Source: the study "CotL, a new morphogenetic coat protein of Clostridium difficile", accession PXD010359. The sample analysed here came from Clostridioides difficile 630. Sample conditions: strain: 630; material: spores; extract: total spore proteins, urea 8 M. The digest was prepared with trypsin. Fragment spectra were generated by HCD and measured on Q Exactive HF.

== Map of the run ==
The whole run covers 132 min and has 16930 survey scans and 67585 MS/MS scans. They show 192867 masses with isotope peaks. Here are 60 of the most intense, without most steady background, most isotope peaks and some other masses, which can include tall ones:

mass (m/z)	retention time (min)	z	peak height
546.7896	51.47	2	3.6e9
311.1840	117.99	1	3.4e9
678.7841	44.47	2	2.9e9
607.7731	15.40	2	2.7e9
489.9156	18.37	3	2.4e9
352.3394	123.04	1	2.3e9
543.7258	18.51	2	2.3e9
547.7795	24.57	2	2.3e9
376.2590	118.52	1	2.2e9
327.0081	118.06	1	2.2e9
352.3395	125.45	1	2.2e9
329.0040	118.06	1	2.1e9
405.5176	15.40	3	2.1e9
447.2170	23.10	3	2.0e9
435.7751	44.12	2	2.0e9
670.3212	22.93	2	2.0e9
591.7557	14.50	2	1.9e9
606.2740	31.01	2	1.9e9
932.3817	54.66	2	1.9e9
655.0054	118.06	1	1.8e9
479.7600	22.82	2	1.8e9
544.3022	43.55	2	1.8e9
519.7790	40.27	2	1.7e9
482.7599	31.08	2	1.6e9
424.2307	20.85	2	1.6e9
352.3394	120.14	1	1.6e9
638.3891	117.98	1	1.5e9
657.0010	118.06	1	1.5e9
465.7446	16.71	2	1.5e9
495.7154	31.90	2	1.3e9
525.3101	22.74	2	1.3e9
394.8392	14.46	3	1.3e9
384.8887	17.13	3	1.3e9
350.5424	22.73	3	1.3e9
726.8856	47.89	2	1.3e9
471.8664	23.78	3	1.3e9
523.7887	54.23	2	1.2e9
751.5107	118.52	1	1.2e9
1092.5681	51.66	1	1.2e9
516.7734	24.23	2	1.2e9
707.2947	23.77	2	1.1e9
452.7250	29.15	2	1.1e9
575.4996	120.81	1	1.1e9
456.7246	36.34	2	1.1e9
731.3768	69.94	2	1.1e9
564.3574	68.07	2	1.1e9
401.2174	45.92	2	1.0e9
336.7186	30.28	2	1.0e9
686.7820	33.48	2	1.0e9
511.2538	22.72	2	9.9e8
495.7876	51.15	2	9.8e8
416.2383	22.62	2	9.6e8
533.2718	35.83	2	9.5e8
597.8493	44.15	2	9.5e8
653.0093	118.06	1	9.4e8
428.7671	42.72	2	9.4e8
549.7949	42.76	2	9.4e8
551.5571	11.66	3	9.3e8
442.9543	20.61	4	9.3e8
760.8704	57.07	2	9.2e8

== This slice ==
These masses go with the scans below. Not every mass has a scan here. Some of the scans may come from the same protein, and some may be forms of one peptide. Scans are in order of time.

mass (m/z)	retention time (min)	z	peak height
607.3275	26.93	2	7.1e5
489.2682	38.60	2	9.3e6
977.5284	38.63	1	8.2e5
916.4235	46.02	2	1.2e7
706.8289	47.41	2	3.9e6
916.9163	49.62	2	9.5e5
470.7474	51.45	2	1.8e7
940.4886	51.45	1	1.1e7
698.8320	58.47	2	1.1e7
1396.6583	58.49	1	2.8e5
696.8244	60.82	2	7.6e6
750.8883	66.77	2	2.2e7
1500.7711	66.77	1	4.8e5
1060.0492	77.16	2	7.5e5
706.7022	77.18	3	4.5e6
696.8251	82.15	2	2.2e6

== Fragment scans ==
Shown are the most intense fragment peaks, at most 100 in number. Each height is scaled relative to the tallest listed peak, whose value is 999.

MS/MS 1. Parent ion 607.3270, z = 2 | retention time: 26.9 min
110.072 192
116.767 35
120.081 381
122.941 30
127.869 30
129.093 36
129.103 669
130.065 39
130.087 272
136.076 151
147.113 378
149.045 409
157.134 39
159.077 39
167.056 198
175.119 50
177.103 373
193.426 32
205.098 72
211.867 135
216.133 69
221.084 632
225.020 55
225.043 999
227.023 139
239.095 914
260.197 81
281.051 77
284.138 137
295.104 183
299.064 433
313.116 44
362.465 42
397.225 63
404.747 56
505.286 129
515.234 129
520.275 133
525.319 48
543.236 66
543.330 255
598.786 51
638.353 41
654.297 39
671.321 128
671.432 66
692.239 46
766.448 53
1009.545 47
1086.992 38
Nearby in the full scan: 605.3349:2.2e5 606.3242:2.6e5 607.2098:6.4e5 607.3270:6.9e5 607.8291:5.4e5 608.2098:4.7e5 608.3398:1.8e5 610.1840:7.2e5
Proposed sequence: GFSNHKPWLK (90%)
Protein: Trehalose-6-phosphate hydrolase (treA, Q184S7)
Assigned peaks:
  110.072 imm. H
  120.081 imm. F
  129.103 y1-H2O
  130.087 y1-NH3
  147.113 y1
  177.103 a2
  205.098 b2
  260.197 y2
  397.225 internal PWL
  404.747 y6²⁺
  505.286 y8²⁺
  525.319 y4-H2O
  543.236 b5
  543.330 y4
  654.297 b6-NH3
  671.321 b6
  671.432 y5
  1009.545 y8

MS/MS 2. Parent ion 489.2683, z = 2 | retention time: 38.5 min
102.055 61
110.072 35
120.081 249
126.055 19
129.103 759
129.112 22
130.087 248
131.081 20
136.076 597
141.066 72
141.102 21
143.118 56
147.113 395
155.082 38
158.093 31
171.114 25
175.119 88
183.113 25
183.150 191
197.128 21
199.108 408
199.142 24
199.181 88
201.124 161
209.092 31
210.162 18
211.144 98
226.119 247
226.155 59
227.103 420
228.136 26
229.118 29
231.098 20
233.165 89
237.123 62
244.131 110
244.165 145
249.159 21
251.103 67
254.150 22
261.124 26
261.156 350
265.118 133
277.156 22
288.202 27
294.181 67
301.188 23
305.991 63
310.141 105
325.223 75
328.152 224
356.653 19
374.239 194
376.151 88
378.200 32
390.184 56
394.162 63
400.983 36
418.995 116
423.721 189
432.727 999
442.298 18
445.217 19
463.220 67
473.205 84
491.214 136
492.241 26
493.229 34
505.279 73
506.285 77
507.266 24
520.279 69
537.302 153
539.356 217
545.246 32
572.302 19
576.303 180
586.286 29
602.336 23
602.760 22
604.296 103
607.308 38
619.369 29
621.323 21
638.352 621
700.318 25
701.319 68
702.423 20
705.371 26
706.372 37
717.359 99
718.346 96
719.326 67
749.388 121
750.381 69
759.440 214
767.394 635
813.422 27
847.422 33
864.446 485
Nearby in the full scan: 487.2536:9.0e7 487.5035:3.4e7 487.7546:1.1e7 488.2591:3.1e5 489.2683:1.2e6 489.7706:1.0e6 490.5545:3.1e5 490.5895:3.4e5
Proposed sequence: LPETYLNK (99%)
Protein: Trehalose-6-phosphate hydrolase (treA, Q184S7)
Assigned peaks:
  102.055 imm. E
  129.103 y1-H2O
  130.087 y1-NH3
  136.076 imm. Y
  147.113 y1
  183.150 a2
  199.108 internal PE-CO
  209.092 internal PE-H2O
  211.144 b2
  227.103 internal PE
  228.136 internal LN
  231.098 internal ET
  237.123 internal TY-CO
  244.131 y2-NH3
  249.159 internal YL-CO
  261.156 y2
  265.118 internal TY
  277.156 internal YL
  310.141 internal PET-H2O
  328.152 internal PET
  374.239 y3
  376.151 internal ETY-H2O
  378.200 internal TYL
  394.162 internal ETY
  423.721 y7-H2O²⁺
  432.727 y7²⁺
  491.214 internal PETY
  492.241 internal TYLN
  520.279 y4-NH3
  537.302 y4
  576.303 a5
  586.286 b5-H2O
  604.296 b5
  621.323 y5-NH3
  638.352 y5
  749.388 y6-H2O
  767.394 y6
  813.422 b7-H2O
  847.422 y7-NH3
  864.446 y7

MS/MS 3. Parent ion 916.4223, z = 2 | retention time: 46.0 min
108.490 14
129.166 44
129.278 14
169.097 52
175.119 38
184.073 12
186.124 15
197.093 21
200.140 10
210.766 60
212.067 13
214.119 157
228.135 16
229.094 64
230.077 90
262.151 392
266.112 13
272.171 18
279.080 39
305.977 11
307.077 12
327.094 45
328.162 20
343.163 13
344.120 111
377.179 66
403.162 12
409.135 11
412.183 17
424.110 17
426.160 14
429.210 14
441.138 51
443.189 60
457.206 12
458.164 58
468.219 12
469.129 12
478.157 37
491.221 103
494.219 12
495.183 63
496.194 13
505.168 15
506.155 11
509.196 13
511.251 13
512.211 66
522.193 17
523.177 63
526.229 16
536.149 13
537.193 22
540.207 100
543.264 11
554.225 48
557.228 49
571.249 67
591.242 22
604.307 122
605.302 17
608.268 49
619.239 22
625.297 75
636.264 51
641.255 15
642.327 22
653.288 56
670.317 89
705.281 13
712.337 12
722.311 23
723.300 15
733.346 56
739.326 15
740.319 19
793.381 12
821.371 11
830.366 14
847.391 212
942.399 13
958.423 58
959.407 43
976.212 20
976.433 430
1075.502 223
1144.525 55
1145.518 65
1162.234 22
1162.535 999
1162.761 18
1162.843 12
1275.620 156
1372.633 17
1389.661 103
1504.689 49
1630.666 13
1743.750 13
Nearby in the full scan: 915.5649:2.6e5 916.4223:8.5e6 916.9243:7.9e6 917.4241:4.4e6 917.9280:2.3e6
Proposed sequence: VNNDNISVENELNDSR (99%)
Protein: Trehalose-6-phosphate hydrolase (treA, Q184S7)
Assigned peaks:
  175.119 y1
  186.124 a2
  197.093 b2-NH3
  200.140 internal NI-CO
  214.119 b2
  228.135 internal NI
  229.094 internal NN
  230.077 internal ND
  262.151 y2
  328.162 b3
  343.163 internal DNI
  344.120 internal NND
  377.179 y3
  426.160 b4-NH3
  443.189 b4
  457.206 internal NDNI
  458.164 internal NNDN
  491.221 y4
  540.207 b5-NH3
  557.228 b5
  604.307 y5
  653.288 b6-NH3
  670.317 b6
  733.346 y6
  740.319 b7-NH3
  830.366 y7-NH3
  847.391 y7
  958.423 y8-H2O
  959.407 y8-NH3
  976.433 y8
  1075.502 y9
  1144.525 y10-H2O
  1145.518 y10-NH3
  1162.535 y10
  1275.620 y11
  1372.633 y12-NH3
  1389.661 y12
  1504.689 y13

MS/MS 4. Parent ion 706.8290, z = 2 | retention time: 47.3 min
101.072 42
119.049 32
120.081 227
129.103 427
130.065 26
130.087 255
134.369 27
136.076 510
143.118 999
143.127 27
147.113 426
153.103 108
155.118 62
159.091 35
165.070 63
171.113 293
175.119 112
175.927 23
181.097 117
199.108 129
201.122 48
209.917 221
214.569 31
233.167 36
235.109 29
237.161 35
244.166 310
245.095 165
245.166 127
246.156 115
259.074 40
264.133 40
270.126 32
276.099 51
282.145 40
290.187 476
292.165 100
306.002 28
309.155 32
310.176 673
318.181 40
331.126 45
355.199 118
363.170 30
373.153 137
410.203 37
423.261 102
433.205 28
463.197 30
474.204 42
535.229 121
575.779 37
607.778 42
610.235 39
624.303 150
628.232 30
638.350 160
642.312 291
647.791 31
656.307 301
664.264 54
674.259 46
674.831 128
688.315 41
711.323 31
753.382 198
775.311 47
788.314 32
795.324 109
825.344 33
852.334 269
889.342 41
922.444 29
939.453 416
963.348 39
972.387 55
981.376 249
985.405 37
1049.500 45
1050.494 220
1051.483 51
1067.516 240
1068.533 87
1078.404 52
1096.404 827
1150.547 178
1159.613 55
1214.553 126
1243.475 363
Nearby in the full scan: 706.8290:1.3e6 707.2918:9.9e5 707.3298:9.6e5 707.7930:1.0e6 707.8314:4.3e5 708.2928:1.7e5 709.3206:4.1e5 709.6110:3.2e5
Proposed sequence: TPM[+15.9949]QWDNTIYK (99%)
Protein: Trehalose-6-phosphate hydrolase (treA, Q184S7)
Assigned peaks:
  101.072 imm. Q
  129.103 y1-H2O
  130.087 y1-NH3
  136.076 imm. Y
  147.113 y1
  159.091 imm. W
  171.113 a2
  181.097 b2-H2O
  199.108 b2
  282.145 b3-CH4SO
  292.165 y2-H2O
  310.176 y2
  331.126 internal DNT
  373.153 internal PM[+15.9949]Q
  410.203 b4-CH4SO
  423.261 y3
  474.204 b4
  575.779 y9-CH4SO²⁺
  607.778 y9²⁺
  638.350 y5
  647.791 y10-NH3²⁺
  656.307 y10²⁺
  674.259 internal PM[+15.9949]QWD
  674.831 parent-CH4SO²⁺
  753.382 y6
  775.311 b6
  889.342 b7
  922.444 y7-NH3
  939.453 y7
  972.387 b8-H2O
  1049.500 y8-H2O
  1050.494 y8-NH3
  1067.516 y8
  1214.553 y9

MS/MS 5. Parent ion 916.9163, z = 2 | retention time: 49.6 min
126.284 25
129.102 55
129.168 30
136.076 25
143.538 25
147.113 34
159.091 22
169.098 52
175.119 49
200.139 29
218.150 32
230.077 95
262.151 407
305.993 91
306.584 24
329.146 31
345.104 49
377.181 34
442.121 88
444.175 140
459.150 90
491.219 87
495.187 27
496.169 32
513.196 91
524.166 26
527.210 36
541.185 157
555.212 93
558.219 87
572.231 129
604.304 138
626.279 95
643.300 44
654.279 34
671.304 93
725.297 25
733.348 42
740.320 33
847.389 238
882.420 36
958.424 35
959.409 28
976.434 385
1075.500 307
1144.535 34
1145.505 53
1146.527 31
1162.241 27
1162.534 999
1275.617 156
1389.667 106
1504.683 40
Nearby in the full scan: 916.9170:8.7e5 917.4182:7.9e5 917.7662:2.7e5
Compared with scan 3, this peptide measures about 0.99 Da heavier. Recurring here: that scan's y6, y7, y8, y9, y10, y11, y12 and y13. Moved by the same mass: that scan's b3 to 329.146, b4 to 444.175, b5 to 558.219, b6 to 671.304.
Proposed sequence: VN[+0.9840]NDNISVENELNDSR (65%); alternatively VNN[+0.9840]DNISVENELNDSR (30%)
Protein: Trehalose-6-phosphate hydrolase (treA, Q184S7)
Assigned peaks for the first candidate:
  175.119 y1
  230.077 internal N[+0.9840]N
  262.151 y2
  329.146 b3
  345.104 internal N[+0.9840]ND
  377.181 y3
  444.175 b4
  459.150 internal N[+0.9840]NDN
  491.219 y4
  541.185 b5-NH3
  558.219 b5
  604.304 y5
  643.300 a6
  654.279 b6-NH3
  671.304 b6
  733.348 y6
  740.320 b7-H2O
  847.389 y7
  958.424 y8-H2O
  959.409 y8-NH3
  976.434 y8
  1075.500 y9
  1144.535 y10-H2O
  1145.505 y10-NH3
  1162.534 y10
  1275.617 y11
  1389.667 y12
  1504.683 y13

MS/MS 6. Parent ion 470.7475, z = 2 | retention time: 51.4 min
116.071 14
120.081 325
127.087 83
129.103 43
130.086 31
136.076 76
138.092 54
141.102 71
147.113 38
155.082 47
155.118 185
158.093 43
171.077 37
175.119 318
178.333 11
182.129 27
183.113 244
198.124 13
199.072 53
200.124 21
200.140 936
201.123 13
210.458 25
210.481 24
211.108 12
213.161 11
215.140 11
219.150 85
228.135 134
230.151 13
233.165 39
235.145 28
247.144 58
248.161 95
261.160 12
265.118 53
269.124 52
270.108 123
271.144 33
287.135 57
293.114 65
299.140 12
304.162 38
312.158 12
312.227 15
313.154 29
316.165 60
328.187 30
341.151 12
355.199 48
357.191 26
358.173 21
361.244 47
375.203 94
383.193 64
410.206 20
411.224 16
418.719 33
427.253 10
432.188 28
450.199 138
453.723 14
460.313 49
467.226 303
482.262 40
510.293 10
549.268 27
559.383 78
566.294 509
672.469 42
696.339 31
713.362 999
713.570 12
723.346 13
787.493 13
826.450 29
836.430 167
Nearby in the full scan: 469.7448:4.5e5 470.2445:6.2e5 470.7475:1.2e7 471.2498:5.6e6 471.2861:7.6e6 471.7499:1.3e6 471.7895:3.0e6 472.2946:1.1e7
Proposed sequence: NLFVYER (99%)
Protein: Trehalose-6-phosphate hydrolase (treA, Q184S7)
Assigned peaks:
  120.081 imm. F
  136.076 imm. Y
  158.093 y1-NH3
  175.119 y1
  200.140 a2
  211.108 b2-NH3
  219.150 internal FV-CO
  228.135 b2
  233.165 internal LF-CO
  247.144 internal FV
  261.160 internal LF
  265.118 internal YE-CO
  287.135 y2-NH3
  293.114 internal YE
  304.162 y2
  358.173 b3-NH3
  375.203 b3
  410.206 internal FVY
  450.199 y3-NH3
  467.226 y3
  549.268 y4-NH3
  566.294 y4
  696.339 y5-NH3
  713.362 y5
  826.450 y6

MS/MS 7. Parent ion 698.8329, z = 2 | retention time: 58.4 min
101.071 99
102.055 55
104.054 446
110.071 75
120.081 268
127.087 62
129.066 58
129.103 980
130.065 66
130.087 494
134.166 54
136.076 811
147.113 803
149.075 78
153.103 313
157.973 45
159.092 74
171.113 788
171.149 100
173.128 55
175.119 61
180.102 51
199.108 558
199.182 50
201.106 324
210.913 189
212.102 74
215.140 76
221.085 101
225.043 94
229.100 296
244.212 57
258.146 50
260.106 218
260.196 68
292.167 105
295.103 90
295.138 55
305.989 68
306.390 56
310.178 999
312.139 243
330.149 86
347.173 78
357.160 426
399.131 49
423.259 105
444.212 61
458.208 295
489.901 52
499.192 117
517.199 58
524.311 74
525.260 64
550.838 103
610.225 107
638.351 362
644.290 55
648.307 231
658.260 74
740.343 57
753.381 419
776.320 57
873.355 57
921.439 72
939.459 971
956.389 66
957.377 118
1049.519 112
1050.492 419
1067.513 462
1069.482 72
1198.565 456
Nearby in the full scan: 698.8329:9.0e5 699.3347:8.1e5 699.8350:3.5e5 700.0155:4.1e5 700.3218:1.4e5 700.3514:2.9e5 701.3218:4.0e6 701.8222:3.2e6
Compared with scan 4, the neutral mass is about 15.99 Da lighter. The peaks in common include that scan's b2, y1, y2, y3, y5, y6, y7 and y8. Moved by the same mass, divided by the ion's charge: that scan's b4 to 458.208, b7 to 873.355, y9 to 1198.565, y10²⁺ to 648.307.
Proposed sequence: TPMQWDNTIYK (99%)
Protein: Trehalose-6-phosphate hydrolase (treA, Q184S7)
Assigned peaks:
  101.071 imm. Q
  104.054 imm. M
  129.103 y1-H2O
  130.087 y1-NH3
  136.076 imm. Y
  147.113 y1
  159.092 imm. W
  171.113 a2
  199.108 b2
  201.106 internal PM-CO
  215.140 internal TI
  229.100 internal PM
  260.106 internal MQ
  292.167 y2-H2O
  310.178 y2
  312.139 b3-H2O
  330.149 b3
  357.160 internal PMQ
  423.259 y3
  444.212 internal DNTI
  458.208 b4
  524.311 y4
  525.260 y8-H2O²⁺
  638.351 y5
  644.290 b5
  648.307 y10²⁺
  753.381 y6
  873.355 b7
  921.439 y7-H2O
  939.459 y7
  956.389 b8-H2O
  957.377 b8-NH3
  1049.519 y8-H2O
  1050.492 y8-NH3
  1067.513 y8
  1069.482 b9-H2O
  1198.565 y9

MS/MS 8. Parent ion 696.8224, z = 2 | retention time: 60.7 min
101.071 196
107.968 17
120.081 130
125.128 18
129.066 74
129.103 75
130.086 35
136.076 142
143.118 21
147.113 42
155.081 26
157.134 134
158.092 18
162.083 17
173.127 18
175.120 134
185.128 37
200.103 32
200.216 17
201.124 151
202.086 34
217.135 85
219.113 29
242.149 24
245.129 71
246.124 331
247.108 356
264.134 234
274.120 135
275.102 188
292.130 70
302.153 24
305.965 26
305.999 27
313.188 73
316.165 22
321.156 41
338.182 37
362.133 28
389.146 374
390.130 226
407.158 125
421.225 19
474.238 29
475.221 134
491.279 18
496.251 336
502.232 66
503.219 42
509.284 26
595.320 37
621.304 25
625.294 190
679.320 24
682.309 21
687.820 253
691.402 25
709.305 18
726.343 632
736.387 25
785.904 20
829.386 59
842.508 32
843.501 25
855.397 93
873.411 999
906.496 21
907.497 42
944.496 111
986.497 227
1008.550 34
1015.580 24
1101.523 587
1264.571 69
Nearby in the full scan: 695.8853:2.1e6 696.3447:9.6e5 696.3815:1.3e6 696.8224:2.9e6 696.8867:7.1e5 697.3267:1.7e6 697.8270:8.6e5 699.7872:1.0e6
Proposed sequence: QYDIFTEGTYR (99%)
Protein: Trehalose-6-phosphate hydrolase (treA, Q184S7)
Assigned peaks:
  101.071 a1
  120.081 imm. F
  136.076 imm. Y
  158.092 y1-NH3
  175.120 y1
  264.134 a2
  274.120 b2-H2O
  275.102 b2-NH3
  292.130 b2
  321.156 y2-NH3
  338.182 y2
  389.146 b3-H2O
  390.130 b3-NH3
  407.158 b3
  421.225 y3-H2O
  496.251 y4
  502.232 b4-H2O
  503.219 b4-NH3
  625.294 y5
  687.820 parent-H2O²⁺
  726.343 y6
  855.397 y7-H2O
  873.411 y7
  986.497 y8
  1101.523 y9

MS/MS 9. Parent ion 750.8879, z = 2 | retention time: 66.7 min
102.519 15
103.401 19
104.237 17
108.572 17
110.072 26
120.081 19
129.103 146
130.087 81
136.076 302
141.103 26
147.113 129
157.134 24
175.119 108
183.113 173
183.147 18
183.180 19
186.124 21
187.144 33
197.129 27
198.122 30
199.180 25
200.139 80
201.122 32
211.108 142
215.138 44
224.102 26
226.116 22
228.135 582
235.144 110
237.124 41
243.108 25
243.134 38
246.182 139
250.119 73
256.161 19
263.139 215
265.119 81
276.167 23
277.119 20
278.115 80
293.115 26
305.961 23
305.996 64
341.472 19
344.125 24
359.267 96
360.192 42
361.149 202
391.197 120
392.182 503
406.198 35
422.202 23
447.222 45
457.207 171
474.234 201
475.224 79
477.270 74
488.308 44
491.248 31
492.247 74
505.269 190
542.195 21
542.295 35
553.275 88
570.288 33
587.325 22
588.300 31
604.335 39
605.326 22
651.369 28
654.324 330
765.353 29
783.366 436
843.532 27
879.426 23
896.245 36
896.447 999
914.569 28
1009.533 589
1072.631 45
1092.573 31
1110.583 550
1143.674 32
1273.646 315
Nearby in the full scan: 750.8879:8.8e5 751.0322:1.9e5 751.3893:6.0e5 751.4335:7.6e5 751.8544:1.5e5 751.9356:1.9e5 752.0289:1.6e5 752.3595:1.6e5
Proposed sequence: LNYTILETNYTR (99%)
Protein: Trehalose-6-phosphate hydrolase (treA, Q184S7)
Assigned peaks:
  136.076 imm. Y
  175.119 y1
  187.144 internal TI-CO
  197.129 internal TI-H2O
  200.139 a2
  211.108 b2-NH3
  215.138 internal TI
  228.135 b2
  237.124 internal YT-CO
  243.134 internal LE
  250.119 internal NY-CO
  265.119 internal YT
  276.167 y2
  278.115 internal NY
  391.197 b3
  392.182 y6²⁺
  422.202 y3-NH3
  474.234 b4-H2O
  475.224 b4-NH3
  492.247 b4
  505.269 y8²⁺
  553.275 y4
  587.325 b5-H2O
  588.300 b5-NH3
  605.326 b5
  654.324 y5
  765.353 y6-H2O
  783.366 y6
  879.426 y7-NH3
  896.447 y7
  1009.533 y8
  1092.573 y9-H2O
  1110.583 y9
  1273.646 y10
Probably mixed in: LSSAASAAIQSAIIAK (2+, m/z 751.43): y1 147.113, b2 201.122, y8 843.532, y9 914.569, y11 1072.631, y12 1143.674

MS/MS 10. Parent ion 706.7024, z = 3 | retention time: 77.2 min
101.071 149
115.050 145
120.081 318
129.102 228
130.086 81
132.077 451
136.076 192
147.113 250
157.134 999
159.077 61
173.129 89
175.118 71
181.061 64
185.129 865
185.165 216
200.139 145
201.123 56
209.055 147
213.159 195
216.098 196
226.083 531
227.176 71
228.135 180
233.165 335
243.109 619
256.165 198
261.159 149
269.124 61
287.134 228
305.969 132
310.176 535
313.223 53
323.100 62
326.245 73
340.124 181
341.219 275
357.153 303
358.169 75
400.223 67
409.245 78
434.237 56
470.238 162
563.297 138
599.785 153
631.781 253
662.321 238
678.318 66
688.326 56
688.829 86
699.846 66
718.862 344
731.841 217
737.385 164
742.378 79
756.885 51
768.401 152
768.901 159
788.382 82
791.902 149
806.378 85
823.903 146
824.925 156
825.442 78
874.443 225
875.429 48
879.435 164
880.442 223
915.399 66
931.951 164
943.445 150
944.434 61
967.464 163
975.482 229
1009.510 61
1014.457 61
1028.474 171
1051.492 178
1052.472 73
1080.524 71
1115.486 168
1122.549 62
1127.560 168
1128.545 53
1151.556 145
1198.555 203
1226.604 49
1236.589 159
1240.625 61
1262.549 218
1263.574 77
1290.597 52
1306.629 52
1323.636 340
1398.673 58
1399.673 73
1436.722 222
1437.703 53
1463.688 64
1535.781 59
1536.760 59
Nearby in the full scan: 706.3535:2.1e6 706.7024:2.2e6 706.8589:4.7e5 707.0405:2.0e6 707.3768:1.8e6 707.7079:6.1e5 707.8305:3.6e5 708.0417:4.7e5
Proposed sequence: NQNLLVISNFTHDNVVYK (50%); alternatively NQNILVISNFTHDNVVYK (50%)
Protein: Trehalose-6-phosphate hydrolase (treA, Q184S7)
Assigned peaks for the first candidate:
  101.071 imm. Q
  120.081 imm. F
  129.102 y1-H2O
  130.086 y1-NH3
  136.076 imm. Y
  147.113 y1
  226.083 b2-NH3
  243.109 b2
  310.176 y2
  326.245 internal LLV
  340.124 b3-NH3
  341.219 internal NLL
  357.153 b3
  409.245 y3
  470.238 b4
  662.321 y11²⁺
  718.862 y12²⁺
  737.385 y6
  768.401 y13²⁺
  768.901 y13²⁺+i
  874.443 y7
  975.482 y8
  1122.549 y9
  1236.589 y10
  1323.636 y11
  1436.722 y12
  1535.781 y13
Probably mixed in: ALASQALSIFGDHQDVM[+15.9949]AAR (3+, m/z 706.35): y1 175.118, b2 185.129, b3 256.165, y5 563.297, y8 943.445, y10 1115.486

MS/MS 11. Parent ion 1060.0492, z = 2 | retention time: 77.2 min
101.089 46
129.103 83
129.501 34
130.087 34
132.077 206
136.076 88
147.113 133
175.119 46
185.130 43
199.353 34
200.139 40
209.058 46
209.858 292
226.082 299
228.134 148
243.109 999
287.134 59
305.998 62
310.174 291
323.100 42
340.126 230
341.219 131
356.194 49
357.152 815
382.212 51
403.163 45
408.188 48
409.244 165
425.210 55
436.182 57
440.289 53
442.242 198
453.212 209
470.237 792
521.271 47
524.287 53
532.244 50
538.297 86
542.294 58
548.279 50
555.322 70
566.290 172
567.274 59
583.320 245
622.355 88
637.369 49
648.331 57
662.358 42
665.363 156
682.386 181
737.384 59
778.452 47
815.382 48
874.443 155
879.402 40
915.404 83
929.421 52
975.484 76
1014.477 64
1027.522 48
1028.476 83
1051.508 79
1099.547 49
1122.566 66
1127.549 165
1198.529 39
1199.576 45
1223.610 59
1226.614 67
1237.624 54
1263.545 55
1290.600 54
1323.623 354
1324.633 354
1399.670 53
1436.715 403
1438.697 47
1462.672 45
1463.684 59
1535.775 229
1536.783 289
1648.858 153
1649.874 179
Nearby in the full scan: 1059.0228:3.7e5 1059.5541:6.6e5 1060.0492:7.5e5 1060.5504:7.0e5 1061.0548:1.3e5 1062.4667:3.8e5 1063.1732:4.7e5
Proposed sequence: NQNLLVISNFTHDNVVYK at M+1 (50%); alternatively NQNILVISNFTHDNVVYK at M+1 (50%)
Protein: Trehalose-6-phosphate hydrolase (treA, Q184S7)
Assigned peaks for the first candidate:
  129.103 y1-H2O
  130.087 y1-NH3
  136.076 imm. Y
  147.113 y1
  200.139 internal NL-CO
  226.082 b2-NH3
  228.134 internal NL
  243.109 b2
  310.174 y2
  340.126 b3-NH3
  341.219 internal NLL
  356.194 internal QNL
  357.152 b3
  409.244 y3
  440.289 internal NLLV
  442.242 a4
  453.212 b4-NH3
  470.237 b4
  555.322 a5
  566.290 b5-NH3
  583.320 b5
  622.355 y5
  665.363 b6-NH3
  682.386 b6
  737.384 y6
  778.452 b7-NH3
  874.443 y7
  975.484 y8
  1122.566 y9
  1323.623 y11
  1324.633 y11+i
  1436.715 y12
  1535.775 y13
  1536.783 y13+i
  1648.858 y14
  1649.874 y14+i

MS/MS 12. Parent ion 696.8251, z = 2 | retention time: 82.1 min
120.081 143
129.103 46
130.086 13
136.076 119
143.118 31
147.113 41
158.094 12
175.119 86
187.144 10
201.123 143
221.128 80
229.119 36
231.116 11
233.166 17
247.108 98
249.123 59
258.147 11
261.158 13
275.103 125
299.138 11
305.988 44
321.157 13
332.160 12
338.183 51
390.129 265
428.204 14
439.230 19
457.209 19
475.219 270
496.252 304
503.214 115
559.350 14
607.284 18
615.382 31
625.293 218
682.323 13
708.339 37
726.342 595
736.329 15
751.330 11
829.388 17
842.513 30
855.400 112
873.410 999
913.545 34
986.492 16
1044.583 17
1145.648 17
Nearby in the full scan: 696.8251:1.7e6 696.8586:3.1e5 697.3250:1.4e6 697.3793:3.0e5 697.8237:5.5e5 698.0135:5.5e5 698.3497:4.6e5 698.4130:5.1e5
Same precursor as scan 8, but 21 min later. The peaks in common include scan 8's y1, y2, y4, y5, y6, y7 and y8.
Proposed sequence: QYDIFTEGTYR (99%)
Protein: Trehalose-6-phosphate hydrolase (treA, Q184S7)
Assigned peaks:
  120.081 imm. F
  136.076 imm. Y
  158.094 y1-NH3
  175.119 y1
  201.123 internal DI-CO
  229.119 internal DI
  233.166 internal IF-CO
  261.158 internal IF
  275.103 b2-NH3
  321.157 y2-NH3
  338.183 y2
  390.129 b3-NH3
  428.204 y7-H2O²⁺
  439.230 y3
  496.252 y4
  503.214 b4-NH3
  607.284 y5-H2O
  625.293 y5
  726.342 y6
  751.330 b6-NH3
  855.400 y7-H2O
  873.410 y7
  986.492 y8
Probably mixed in: TFTMANIIQQVK (2+, m/z 697.38): y1 147.113, b2 249.123, y5 615.382, y7 842.513, y8 913.545, y9 1044.583

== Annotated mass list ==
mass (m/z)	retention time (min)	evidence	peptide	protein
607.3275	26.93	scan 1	GFSNHKPWLK	treA
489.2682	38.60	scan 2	LPETYLNK	treA
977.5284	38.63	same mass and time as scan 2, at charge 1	LPETYLNK	treA
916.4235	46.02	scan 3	VNNDNISVENELNDSR	treA
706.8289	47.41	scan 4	TPM[+15.9949]QWDNTIYK	treA
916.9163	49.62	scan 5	VN[+0.9840]NDNISVENELNDSR (site uncertain)	treA
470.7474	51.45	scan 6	NLFVYER	treA
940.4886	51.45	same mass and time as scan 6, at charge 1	NLFVYER	treA
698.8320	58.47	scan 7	TPMQWDNTIYK	treA
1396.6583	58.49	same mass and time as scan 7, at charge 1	TPMQWDNTIYK	treA
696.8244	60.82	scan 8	QYDIFTEGTYR	treA
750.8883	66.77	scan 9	LNYTILETNYTR	treA
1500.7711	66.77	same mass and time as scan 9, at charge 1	LNYTILETNYTR	treA
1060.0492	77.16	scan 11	NQNLLVISNFTHDNVVYK at M+1 (I or L uncertain)	treA
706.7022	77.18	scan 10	NQNLLVISNFTHDNVVYK (I or L uncertain)	treA
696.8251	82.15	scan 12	QYDIFTEGTYR	treA

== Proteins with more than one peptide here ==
- Scans 1, 2, 3, 4, 5, 6, 7, 8, 9, 10, 11 and 12: 8 peptides of Trehalose-6-phosphate hydrolase (treA, Q184S7). These scans cover residues 419-455, 470-480, 488-494 and 498-535 of its 555 residues.